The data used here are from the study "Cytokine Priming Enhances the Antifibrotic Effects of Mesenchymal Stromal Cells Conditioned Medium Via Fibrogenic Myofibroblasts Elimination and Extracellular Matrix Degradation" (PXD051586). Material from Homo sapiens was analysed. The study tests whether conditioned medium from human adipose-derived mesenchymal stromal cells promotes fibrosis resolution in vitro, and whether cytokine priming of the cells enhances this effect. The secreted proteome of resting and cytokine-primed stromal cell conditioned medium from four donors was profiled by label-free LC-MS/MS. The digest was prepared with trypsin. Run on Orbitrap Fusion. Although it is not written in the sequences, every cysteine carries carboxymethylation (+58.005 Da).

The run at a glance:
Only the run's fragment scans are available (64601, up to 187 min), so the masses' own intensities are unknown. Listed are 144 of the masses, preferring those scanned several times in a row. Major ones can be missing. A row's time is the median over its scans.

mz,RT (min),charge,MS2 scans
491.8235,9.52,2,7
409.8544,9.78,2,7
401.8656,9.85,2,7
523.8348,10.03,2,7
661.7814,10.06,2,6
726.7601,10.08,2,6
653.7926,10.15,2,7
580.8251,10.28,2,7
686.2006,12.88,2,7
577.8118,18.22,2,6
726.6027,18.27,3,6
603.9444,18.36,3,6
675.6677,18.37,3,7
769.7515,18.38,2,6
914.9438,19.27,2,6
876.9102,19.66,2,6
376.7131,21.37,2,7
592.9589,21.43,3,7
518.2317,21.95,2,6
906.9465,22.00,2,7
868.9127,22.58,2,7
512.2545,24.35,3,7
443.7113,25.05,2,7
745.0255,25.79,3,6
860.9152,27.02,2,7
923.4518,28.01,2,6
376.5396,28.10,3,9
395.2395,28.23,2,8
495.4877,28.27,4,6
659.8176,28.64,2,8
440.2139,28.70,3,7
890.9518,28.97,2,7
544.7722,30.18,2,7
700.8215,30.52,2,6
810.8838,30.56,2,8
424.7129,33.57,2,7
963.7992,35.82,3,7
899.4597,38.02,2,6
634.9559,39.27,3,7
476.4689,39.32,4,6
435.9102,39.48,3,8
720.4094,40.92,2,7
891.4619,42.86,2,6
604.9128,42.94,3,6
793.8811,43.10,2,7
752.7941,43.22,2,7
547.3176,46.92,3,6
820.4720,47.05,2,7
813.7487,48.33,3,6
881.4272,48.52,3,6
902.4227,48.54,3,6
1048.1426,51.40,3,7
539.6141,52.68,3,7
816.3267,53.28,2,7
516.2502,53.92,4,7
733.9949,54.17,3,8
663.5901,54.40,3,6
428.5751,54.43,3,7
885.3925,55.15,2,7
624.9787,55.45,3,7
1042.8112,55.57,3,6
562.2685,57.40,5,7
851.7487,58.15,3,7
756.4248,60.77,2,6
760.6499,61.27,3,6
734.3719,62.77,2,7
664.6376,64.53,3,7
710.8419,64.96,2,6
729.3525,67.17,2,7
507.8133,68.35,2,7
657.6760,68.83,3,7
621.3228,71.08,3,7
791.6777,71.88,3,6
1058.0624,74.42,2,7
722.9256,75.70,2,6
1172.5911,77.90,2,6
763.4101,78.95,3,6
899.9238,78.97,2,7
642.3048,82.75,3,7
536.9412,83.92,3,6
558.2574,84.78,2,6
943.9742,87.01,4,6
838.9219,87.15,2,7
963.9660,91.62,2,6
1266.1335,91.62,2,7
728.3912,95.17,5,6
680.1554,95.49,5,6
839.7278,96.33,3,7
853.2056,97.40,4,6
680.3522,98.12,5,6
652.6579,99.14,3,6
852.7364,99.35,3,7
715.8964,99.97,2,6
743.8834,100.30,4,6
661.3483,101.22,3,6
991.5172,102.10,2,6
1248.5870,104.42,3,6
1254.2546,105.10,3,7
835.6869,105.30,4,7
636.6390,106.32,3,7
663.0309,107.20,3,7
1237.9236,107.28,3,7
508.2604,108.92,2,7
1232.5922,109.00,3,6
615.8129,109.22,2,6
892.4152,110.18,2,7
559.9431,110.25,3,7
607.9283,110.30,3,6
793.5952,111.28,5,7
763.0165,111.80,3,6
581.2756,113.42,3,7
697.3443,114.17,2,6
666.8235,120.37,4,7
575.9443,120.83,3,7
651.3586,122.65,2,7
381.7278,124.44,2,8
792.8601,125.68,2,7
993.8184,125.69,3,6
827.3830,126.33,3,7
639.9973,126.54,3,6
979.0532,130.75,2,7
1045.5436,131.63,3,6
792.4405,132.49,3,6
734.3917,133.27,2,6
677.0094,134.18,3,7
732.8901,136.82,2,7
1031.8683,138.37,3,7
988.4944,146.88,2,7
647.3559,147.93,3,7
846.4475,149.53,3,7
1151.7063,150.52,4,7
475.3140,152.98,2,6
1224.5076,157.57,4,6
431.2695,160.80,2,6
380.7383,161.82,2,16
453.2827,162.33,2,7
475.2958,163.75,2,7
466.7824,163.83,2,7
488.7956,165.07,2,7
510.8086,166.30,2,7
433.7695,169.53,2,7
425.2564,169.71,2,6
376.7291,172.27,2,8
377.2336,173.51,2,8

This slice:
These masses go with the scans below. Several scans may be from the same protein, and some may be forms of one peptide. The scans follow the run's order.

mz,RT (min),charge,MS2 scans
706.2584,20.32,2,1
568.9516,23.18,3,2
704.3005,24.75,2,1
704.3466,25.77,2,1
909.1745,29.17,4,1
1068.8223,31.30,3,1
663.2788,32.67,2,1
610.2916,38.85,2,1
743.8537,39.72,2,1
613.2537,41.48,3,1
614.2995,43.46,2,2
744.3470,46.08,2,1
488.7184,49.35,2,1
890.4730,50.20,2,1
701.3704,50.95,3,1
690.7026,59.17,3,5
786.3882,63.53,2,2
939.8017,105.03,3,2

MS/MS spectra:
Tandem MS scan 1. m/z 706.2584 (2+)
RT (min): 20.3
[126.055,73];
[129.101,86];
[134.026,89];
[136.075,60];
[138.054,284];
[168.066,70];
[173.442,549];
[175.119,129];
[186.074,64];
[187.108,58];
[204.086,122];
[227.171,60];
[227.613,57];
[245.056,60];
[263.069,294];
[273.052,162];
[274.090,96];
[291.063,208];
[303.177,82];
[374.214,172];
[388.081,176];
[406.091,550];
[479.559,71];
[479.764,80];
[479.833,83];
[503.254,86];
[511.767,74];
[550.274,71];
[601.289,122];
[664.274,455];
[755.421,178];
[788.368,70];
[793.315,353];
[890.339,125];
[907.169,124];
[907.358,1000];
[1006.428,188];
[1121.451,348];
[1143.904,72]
Assigned peaks:
y1 +R: 175.119
y2 +Q: 303.177
y3 +A: 374.214
y4 +E: 503.254
y5 +C: 664.274
y6 +E: 793.315
y7 +N: 907.358
y8 +V: 1006.428
y9 +D: 1121.451
b2 +CE: 291.063
b3 +D: 406.091
y7-17: 890.339
b2-18: 273.052
b3-18: 388.081
a1: 134.026
a2: 263.069
Candidates: {"CEDVNECEAQR": "98%"}
Protein: Fibulin-2 (FBLN2, P98095)

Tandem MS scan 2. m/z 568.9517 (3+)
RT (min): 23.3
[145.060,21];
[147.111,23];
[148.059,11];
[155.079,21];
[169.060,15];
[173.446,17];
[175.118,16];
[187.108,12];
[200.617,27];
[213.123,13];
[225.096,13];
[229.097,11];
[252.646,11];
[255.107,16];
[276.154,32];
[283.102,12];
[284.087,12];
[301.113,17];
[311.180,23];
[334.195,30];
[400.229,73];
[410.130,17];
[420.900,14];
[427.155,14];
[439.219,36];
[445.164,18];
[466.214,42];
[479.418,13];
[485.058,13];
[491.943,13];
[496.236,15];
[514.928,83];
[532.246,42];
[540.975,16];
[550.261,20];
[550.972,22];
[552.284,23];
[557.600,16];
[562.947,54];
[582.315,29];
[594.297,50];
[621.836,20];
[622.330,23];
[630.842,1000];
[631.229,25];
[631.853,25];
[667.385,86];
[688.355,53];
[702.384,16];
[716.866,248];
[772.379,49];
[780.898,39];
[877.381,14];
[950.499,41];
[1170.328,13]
Assigned peaks:
y1 +R: 175.118
y4 +PGA: 400.229
y4^2+: 200.617
y7 +PGL: 667.385
y7^2+: 334.195
y10 +PGE: 950.499
y12^2+ +GR: 582.315
y13^2+ +P: 630.842
y14^2+ +D: 688.355
y15^2+ +G: 716.866
y16^2+ +Q: 780.898
b2 +GS: 145.060
b5 +QGD: 445.164
y13-18^2+: 621.836
y13-17^2+: 622.330
y16-17^2+: 772.379
b3-18: 255.107
b5-18: 427.155
precursor-18^3+: 562.947
internal PG: 155.079
internal QGD: 301.113
internal PGR: 311.180
internal PGRPGE: 594.297
Candidates: {"GSQGDPGRPGEPGLPGAR": "99%"}
Protein: Collagen alpha-2(V) chain (COL5A2, P05997)

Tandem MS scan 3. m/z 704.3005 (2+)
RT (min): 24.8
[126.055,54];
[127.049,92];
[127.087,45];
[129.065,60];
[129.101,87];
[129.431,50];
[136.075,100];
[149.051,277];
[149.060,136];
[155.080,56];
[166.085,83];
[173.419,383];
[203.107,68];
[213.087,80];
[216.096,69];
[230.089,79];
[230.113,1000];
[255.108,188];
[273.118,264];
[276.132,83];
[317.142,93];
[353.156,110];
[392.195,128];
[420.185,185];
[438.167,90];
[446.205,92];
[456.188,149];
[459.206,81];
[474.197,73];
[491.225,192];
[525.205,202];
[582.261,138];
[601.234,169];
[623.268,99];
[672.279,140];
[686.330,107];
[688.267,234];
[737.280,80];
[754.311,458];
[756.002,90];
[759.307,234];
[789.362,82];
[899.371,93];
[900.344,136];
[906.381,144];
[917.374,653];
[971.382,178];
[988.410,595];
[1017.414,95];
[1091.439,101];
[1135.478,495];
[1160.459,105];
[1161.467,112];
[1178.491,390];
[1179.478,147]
Assigned peaks:
y2 +PN: 230.113
y3 +S: 317.142
y5 +HQ: 582.261
y7 +GD: 754.311
y8 +Y: 917.374
y9 +A: 988.410
y10 +F: 1135.478
b3 +GSQ: 273.118
b4 +F: 420.185
b5 +A: 491.225
b10: 1091.439
b11 +S: 1178.491
y2-17: 213.087
y7-17: 737.280
y8-18: 899.371
y8-17: 900.344
y9-17: 971.382
y11-18^2+: 623.268
b2-18: 127.049
b3-18: 255.108
b5-17: 474.197
b11-18: 1160.459
b11-17: 1161.467
internal SQ: 216.096
internal QF: 276.132
internal HQS: 353.156
imm Y: 136.075
Candidates: {"GSQFAYGDHQSPN": "99%"}
Protein: Collagen alpha-2(V) chain (COL5A2, P05997)

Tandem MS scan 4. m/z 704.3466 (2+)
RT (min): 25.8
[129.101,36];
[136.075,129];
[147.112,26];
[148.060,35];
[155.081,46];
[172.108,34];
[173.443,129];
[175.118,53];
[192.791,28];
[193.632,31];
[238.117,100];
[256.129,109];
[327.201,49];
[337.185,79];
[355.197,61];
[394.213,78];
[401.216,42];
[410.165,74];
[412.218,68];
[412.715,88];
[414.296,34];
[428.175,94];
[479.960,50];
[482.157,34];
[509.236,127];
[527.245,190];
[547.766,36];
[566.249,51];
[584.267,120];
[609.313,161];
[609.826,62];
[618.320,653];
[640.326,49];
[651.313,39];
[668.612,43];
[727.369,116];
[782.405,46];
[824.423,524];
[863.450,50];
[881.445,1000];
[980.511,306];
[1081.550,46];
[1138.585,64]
Assigned peaks:
y1 +R: 175.118
y7: 727.369
y8 +P: 824.423
y8^2+: 412.715
y9 +G: 881.445
y10 +V: 980.511
y11 +T: 1081.550
y12 +G: 1138.585
y13^2+ +P: 618.320
b5: 428.175
b6 +V: 527.245
b7 +G: 584.267
y13-18^2+: 609.313
b5-18: 410.165
b6-18: 509.236
b7-18: 566.249
internal PG: 155.081
internal PGT-18: 238.117
internal PGT: 256.129
internal PGTV: 355.197
internal PGTVG: 412.218
Candidates: {"GDPGTVGPP[Oxidation]GPVGER": "65%", "something unlisted": "35%"}
Protein: Collagen alpha-2(V) chain (COL5A2, P05997), if the peptide is right

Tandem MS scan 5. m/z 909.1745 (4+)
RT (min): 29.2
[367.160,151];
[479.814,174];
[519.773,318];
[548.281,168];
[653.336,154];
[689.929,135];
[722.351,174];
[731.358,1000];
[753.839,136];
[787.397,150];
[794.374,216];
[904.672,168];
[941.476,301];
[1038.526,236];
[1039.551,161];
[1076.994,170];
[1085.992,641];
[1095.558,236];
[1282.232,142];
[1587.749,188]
Assigned peaks:
y8: 787.397
y10 +PG: 941.476
y11 +P: 1038.526
y11^2+: 519.773
y12 +G: 1095.558
y12^2+: 548.281
y16^2+: 731.358
b7: 653.336
b18: 1587.749
b18^2+: 794.374
b24^2+: 1085.992
y16-18^2+: 722.351
b24-18^2+: 1076.994
internal PGPD: 367.160
Candidates: {"VGDRGPAGPPGGPGDKGDPGEDGQPGPDGPPGPAGTTGQR picked at isotope +2": "60%", "something unlisted": "40%"}
Protein: Collagen alpha-2(V) chain (COL5A2, P05997), if the peptide is right

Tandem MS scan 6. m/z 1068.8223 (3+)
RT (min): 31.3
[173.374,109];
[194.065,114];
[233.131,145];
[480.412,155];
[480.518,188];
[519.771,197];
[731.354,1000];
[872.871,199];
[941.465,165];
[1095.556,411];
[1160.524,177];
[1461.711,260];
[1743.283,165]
Assigned peaks:
y10: 941.465
y11^2+ +P: 519.771
y12 +G: 1095.556
y16: 1461.711
y16^2+: 731.354
b14: 1160.524
Candidates: {"GPAGPPGGPGDKGDPGEDGQPGPDGPPGPAGTTGQR": "60%", "something unlisted": "40%"}
Protein: Collagen alpha-2(V) chain (COL5A2, P05997), if the peptide is right

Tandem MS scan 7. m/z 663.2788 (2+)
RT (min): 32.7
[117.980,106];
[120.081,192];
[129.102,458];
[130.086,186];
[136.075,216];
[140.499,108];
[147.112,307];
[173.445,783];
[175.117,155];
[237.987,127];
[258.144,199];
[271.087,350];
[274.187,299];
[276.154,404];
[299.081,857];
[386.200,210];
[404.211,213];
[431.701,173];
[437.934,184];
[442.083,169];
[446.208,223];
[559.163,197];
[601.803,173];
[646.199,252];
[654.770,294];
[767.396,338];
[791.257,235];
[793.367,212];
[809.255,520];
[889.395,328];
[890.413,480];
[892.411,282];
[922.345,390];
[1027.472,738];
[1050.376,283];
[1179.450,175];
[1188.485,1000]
Assigned peaks:
y1 +K: 147.112
y2 +E: 276.154
y3 +Q: 404.211
y6 +SYL: 767.396
y8 +CV: 1027.472
y9 +C: 1188.485
b2 +HC: 299.081
b4 +CV: 559.163
b5 +S: 646.199
b6 +Y: 809.255
b7 +L: 922.345
b9 +QE: 1179.450
y1-18: 129.102
y1-17: 130.086
y2-18: 258.144
y3-18: 386.200
b3-18: 442.083
b6-18: 791.257
a2: 271.087
precursor-17^2+: 654.770
imm Y: 136.075
Candidates: {"HCCVSYLQEK": "99%"}
Protein: Fibulin-2 (FBLN2, P98095)

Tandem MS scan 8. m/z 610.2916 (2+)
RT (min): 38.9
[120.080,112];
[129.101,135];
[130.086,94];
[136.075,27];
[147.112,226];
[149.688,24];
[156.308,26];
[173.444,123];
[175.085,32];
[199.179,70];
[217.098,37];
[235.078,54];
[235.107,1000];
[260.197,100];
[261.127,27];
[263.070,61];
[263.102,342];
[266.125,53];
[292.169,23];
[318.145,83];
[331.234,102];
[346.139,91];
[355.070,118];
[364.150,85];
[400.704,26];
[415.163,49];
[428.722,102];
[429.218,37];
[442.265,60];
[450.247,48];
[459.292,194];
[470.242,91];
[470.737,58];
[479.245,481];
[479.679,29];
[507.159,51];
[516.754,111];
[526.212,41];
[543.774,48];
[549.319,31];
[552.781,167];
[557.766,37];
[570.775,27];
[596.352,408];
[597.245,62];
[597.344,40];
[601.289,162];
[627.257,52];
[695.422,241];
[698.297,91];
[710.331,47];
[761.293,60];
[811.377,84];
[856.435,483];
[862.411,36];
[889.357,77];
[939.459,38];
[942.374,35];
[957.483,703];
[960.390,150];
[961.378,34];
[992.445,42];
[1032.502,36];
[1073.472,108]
Assigned peaks:
y1 +K: 147.112
y2 +L: 260.197
y3 +A: 331.234
y4 +Q: 459.292
y5 +H: 596.352
y6 +V: 695.422
y7 +C: 856.435
y7^2+: 428.722
y8 +T: 957.483
y8^2+: 479.245
y9^2+ +F: 552.781
b2 +DF: 263.102
b3 +T: 364.150
b6 +CVH: 761.293
b7 +Q: 889.357
b8 +A: 960.390
b9 +L: 1073.472
y1-18: 129.101
y1-17: 130.086
y4-17: 442.265
y8-18^2+: 470.242
y9-18^2+: 543.774
b3-18: 346.139
b4-18: 507.159
b8-18: 942.374
a2: 235.107
precursor-18^2+: 601.289
internal TC: 263.070
internal HQ: 266.125
internal HQAL: 450.247
internal CVHQ: 526.212
imm F: 120.080
Candidates: {"DFTCVHQALK": "99%"}
Protein: Plasma protease C1 inhibitor (SERPING1, P05155)

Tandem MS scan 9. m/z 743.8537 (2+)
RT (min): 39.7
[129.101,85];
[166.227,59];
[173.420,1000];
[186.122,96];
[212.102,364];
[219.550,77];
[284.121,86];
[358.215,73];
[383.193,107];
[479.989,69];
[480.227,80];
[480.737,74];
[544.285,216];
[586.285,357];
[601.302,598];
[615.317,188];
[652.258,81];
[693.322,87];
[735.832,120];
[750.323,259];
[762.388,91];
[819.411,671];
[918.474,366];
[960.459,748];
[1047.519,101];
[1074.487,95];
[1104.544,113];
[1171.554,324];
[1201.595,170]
Assigned peaks:
y6: 544.285
y7 +A: 615.317
y8 +F: 762.388
y9 +G: 819.411
y10 +V: 918.474
y11 +E: 1047.519
y12 +G: 1104.544
y13 +P: 1201.595
y13^2+: 601.302
internal PGEV: 383.193
Candidates: {"NGNPGEVGFAGSPGAR": "99%"}
Protein: Collagen alpha-2(V) chain (COL5A2, P05997)

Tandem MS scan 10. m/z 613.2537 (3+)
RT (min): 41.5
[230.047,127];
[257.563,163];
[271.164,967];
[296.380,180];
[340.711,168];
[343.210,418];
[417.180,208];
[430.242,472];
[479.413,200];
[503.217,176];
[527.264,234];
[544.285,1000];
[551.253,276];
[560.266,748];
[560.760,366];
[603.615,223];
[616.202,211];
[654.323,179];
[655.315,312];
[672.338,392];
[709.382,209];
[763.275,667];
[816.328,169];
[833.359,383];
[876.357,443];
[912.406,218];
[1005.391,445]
Assigned peaks:
y3 +PAR: 343.210
y4 +S: 430.242
y5 +N: 544.285
y6 +Q: 672.338
y7 +C: 833.359
y7^2+: 417.180
b5: 616.202
b6 +F: 763.275
b7 +L: 876.357
b8 +E: 1005.391
y5-17: 527.264
y6-17: 655.315
y7-17: 816.328
Candidates: {"TTCHDFLECQNSPAR": "99%"}
Protein: Fibulin-2 (FBLN2, P98095)

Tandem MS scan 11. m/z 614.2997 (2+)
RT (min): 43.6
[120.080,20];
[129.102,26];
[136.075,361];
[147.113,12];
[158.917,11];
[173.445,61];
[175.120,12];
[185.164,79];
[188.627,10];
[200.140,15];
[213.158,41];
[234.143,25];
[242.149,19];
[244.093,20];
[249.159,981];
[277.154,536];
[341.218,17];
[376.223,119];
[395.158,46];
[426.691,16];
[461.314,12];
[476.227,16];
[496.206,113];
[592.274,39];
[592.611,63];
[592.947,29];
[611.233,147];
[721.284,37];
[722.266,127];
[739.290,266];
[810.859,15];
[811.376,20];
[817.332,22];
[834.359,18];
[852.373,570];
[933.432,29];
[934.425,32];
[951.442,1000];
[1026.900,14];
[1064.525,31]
Assigned peaks:
y1 +K: 147.113
y2 +S: 234.143
y3 +C: 395.158
y4 +T: 496.206
y5 +D: 611.233
y6 +Q: 739.290
y7 +L: 852.373
y7^2+: 426.691
y8 +V: 951.442
y8^2+: 476.227
y9 +I: 1064.525
b2 +YI: 277.154
b3 +V: 376.223
y1-18: 129.102
y6-18: 721.284
y6-17: 722.266
y7-18: 834.359
y8-18: 933.432
a2: 249.159
internal IV-28: 185.164
internal IV: 213.158
internal LQ: 242.149
internal QD: 244.093
internal VLQ: 341.218
imm Y: 136.075
Candidates: {"YIVLQDTCSK": "99%"}
Protein: Collagen alpha-2(V) chain (COL5A2, P05997)

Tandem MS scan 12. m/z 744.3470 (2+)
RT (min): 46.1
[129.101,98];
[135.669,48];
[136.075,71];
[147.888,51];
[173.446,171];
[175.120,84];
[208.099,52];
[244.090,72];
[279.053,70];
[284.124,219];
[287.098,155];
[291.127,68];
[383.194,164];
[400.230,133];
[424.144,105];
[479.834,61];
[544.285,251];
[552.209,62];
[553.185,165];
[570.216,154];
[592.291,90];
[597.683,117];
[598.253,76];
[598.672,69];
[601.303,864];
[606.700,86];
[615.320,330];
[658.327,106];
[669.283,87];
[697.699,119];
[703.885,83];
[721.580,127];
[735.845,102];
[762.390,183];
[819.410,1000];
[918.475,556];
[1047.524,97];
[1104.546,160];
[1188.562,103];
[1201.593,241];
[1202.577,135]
Against scan 9, the neutral mass is about 0.99 Da heavier. Shared peaks include that scan's y7, y8, y9, y10, y11, y12, y13 and y13^2+.
Assigned peaks:
y1 +R: 175.120
y4 +PGA: 400.230
y6 +GS: 544.285
y7 +A: 615.320
y8 +F: 762.390
y9 +G: 819.410
y10 +V: 918.475
y11 +E: 1047.524
y12 +G: 1104.546
y13 +P: 1201.593
y13^2+: 601.303
y14^2+ +N: 658.327
b3 +N[Deamidated]GN: 287.098
b6 +PGE: 570.216
b7 +V: 669.283
y13-18^2+: 592.291
b5-17: 424.144
b6-18: 552.209
b6-17: 553.185
internal PGE: 284.124
internal PGEV: 383.194
Candidates: {"N[Deamidated]GNPGEVGFAGSPGAR": "90%", "NGN[Deamidated]PGEVGFAGSPGAR": "5%"}
The doubt is over which residue is modified.
Protein: Collagen alpha-2(V) chain (COL5A2, P05997)

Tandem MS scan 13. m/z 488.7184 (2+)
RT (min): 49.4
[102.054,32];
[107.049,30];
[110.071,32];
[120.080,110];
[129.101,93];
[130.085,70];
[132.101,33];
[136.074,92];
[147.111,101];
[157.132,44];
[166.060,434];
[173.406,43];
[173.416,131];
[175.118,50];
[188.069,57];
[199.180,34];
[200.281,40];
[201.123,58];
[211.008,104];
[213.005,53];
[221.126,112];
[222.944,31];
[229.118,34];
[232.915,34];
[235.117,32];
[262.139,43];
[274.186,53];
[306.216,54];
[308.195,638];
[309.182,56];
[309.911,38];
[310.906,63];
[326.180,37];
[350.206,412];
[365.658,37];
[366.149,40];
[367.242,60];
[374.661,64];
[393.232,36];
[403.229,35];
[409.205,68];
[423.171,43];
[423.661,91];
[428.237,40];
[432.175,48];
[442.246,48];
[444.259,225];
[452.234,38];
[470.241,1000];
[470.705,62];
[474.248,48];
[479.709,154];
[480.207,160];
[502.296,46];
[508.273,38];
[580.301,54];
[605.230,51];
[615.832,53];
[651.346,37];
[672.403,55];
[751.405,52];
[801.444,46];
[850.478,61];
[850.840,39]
Assigned peaks: none
Candidates: not identified

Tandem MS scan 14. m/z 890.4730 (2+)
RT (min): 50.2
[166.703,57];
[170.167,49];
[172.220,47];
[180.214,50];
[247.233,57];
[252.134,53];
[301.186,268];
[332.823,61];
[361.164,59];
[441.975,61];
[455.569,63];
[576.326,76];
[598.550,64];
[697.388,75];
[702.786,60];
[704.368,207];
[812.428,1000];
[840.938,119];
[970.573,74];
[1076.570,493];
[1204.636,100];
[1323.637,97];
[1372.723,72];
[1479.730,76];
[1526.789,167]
Assigned peaks:
y3 +PGK: 301.186
y7: 697.388
y12: 1076.570
y14 +GA: 1204.636
y16 +PA: 1372.723
y18 +PG: 1526.789
y19^2+ +P: 812.428
y20^2+ +G: 840.938
b9: 704.368
internal GPP: 252.134
Candidates: {"VGPPGPAGAPGPAGPLGEPGK": "90%"}
Protein: Collagen alpha-2(V) chain (COL5A2, P05997)

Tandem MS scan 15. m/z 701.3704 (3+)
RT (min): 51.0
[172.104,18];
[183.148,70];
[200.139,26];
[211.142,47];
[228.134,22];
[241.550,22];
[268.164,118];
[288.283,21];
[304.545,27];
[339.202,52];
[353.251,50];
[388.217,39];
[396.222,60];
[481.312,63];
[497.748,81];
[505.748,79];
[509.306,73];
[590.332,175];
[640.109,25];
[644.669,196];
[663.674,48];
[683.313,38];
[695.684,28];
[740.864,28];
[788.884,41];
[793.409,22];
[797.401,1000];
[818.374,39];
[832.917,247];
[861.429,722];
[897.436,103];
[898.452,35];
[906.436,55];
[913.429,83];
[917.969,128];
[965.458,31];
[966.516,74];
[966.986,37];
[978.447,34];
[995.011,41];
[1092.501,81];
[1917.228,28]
Assigned peaks:
y12^2+: 590.332
y16^2+: 797.401
y17^2+ +A: 832.917
y18^2+ +G: 861.429
y19^2+ +L: 917.969
y20^3+ +P: 644.669
y21^2+ +G: 995.011
y21^3+: 663.674
b3 +LGP: 268.164
b6 +LGA: 509.306
y16-17^2+: 788.884
a6: 481.312
internal PL-28: 183.148
internal PL: 211.142
internal PLGA: 339.202
Candidates: {"LGPLGAP[Oxidation]GEDGRP[Oxidation]GPPGSIGIR": "20%", "LGPLGAP[Oxidation]GEDGRPGPP[Oxidation]GSIGIR": "20%", "something unlisted": "60%"}
The doubt is over which residue is modified.
Protein: Collagen alpha-2(V) chain (COL5A2, P05997), if the peptide is right

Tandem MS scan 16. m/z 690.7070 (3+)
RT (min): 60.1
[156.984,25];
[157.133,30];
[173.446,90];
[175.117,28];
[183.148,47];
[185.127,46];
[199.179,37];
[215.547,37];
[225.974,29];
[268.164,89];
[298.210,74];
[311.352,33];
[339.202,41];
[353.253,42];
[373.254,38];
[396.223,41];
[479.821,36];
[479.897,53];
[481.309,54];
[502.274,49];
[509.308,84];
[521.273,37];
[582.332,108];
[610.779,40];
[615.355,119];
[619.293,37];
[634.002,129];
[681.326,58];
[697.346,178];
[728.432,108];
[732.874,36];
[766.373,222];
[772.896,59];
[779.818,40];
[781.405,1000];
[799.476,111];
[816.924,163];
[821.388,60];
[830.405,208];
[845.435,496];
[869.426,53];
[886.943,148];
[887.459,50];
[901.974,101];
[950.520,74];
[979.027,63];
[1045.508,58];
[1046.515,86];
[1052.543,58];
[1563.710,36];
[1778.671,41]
Assigned peaks:
y1 +R: 175.117
y12^2+: 582.332
y15^2+ +GED: 732.874
y16^2+ +P: 781.405
y17^2+ +A: 816.924
y18^2+ +G: 845.435
y19^2+ +L: 901.974
y20^2+ +P: 950.520
y20^3+: 634.002
y21^2+ +G: 979.027
b3 +LGP: 268.164
b6 +LGA: 509.308
y16-17^2+: 772.896
a6: 481.309
internal PLGA: 339.202
Candidates: {"LGPLGAPGEDGRPGPPGSIGIR": "90%"}
Protein: Collagen alpha-2(V) chain (COL5A2, P05997)

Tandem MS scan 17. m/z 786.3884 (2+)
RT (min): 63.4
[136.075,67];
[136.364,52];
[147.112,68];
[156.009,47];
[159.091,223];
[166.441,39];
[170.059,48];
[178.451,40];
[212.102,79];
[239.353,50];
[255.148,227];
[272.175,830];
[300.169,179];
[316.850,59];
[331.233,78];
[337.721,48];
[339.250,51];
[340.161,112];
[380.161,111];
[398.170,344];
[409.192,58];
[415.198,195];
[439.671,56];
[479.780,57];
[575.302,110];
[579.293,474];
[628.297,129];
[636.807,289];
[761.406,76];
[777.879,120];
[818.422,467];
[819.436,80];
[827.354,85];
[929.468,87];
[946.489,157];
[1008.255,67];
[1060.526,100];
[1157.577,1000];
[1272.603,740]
Assigned peaks:
y1 +K: 147.112
y3 +AI: 331.233
y5 +ED: 575.302
y7 +SV: 761.406
y8 +G: 818.422
y9 +Q: 946.489
y10 +N: 1060.526
y11 +P: 1157.577
y11^2+: 579.293
y12 +D: 1272.603
y12^2+: 636.807
b2 +WI: 300.169
b3 +D: 415.198
y9-17: 929.468
y12-17^2+: 628.297
a2: 272.175
precursor-17^2+: 777.879
internal PN: 212.102
internal PNQ: 340.161
imm W: 159.091
Candidates: {"WIDPNQGSVEDAIK": "99%"}
Protein: Collagen alpha-2(V) chain (COL5A2, P05997)

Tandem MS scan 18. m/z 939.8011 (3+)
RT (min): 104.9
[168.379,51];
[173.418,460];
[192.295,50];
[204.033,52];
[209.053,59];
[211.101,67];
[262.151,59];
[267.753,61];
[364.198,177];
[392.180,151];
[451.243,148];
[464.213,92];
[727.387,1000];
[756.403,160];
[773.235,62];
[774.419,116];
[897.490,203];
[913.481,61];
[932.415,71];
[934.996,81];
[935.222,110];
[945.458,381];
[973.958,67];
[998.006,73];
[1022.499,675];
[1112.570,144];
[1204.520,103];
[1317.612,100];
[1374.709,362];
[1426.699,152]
Assigned peaks:
y7: 727.387
y7^2+: 364.198
y9 +GI: 897.490
y12 +GSA: 1112.570
y15 +GEQ: 1426.699
y20^2+: 945.458
y21^2+ +G: 973.958
y22^2+ +P: 1022.499
b8: 774.419
b8-18: 756.403
internal PPGPN[Deamidated]: 464.213
Candidates: {"GFTGLQGLPGPPGPN[Deamidated]GEQGSAGIPGPFGPR": "55%", "something unlisted": "45%"}
Protein: Collagen alpha-2(V) chain (COL5A2, P05997), if the peptide is right

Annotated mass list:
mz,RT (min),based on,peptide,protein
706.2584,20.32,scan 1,CEDVNECEAQR,FBLN2
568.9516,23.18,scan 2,GSQGDPGRPGEPGLPGAR,COL5A2
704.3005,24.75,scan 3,GSQFAYGDHQSPN,COL5A2
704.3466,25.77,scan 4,GDPGTVGPP[Oxidation]GPVGER (uncertain),"COL5A2, if the peptide is right"
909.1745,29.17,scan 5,VGDRGPAGPPGGPGDKGDPGEDGQPGPDGPPGPAGTTGQR picked at isotope +2 (uncertain),"COL5A2, if the peptide is right"
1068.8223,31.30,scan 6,GPAGPPGGPGDKGDPGEDGQPGPDGPPGPAGTTGQR (uncertain),"COL5A2, if the peptide is right"
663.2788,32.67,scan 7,HCCVSYLQEK,FBLN2
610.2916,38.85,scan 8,DFTCVHQALK,SERPING1
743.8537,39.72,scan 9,NGNPGEVGFAGSPGAR,COL5A2
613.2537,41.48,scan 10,TTCHDFLECQNSPAR,FBLN2
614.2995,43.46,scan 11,YIVLQDTCSK,COL5A2
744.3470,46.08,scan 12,N[Deamidated]GNPGEVGFAGSPGAR (site uncertain),COL5A2
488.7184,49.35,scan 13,unlabelled,-
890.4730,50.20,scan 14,VGPPGPAGAPGPAGPLGEPGK,COL5A2
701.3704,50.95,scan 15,LGPLGAP[Oxidation]GEDGRP[Oxidation]GPPGSIGIR (only a guess),"COL5A2, if the peptide is right"
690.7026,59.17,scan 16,LGPLGAPGEDGRPGPPGSIGIR,COL5A2
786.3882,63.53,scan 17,WIDPNQGSVEDAIK,COL5A2
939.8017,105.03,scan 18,GFTGLQGLPGPPGPN[Deamidated]GEQGSAGIPGPFGPR (uncertain),"COL5A2, if the peptide is right"

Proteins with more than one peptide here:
- Scans 1, 7 and 10: 3 peptides of Fibulin-2 (FBLN2, P98095). These scans cover residues 478-487, 941-951 and 1071-1085 of its 1184 residues.
- Scans 2, 3, 9, 11, 12, 14, 16 and 17: 7 peptides of Collagen alpha-2(V) chain (COL5A2, P05997). These scans cover residues 272-287, 555-572, 587-608, 917-937, 1312-1325, 1369-1381 and 1443-1452 of its 1499 residues. Scans 4, 5, 6, 15 and 18 may belong here too.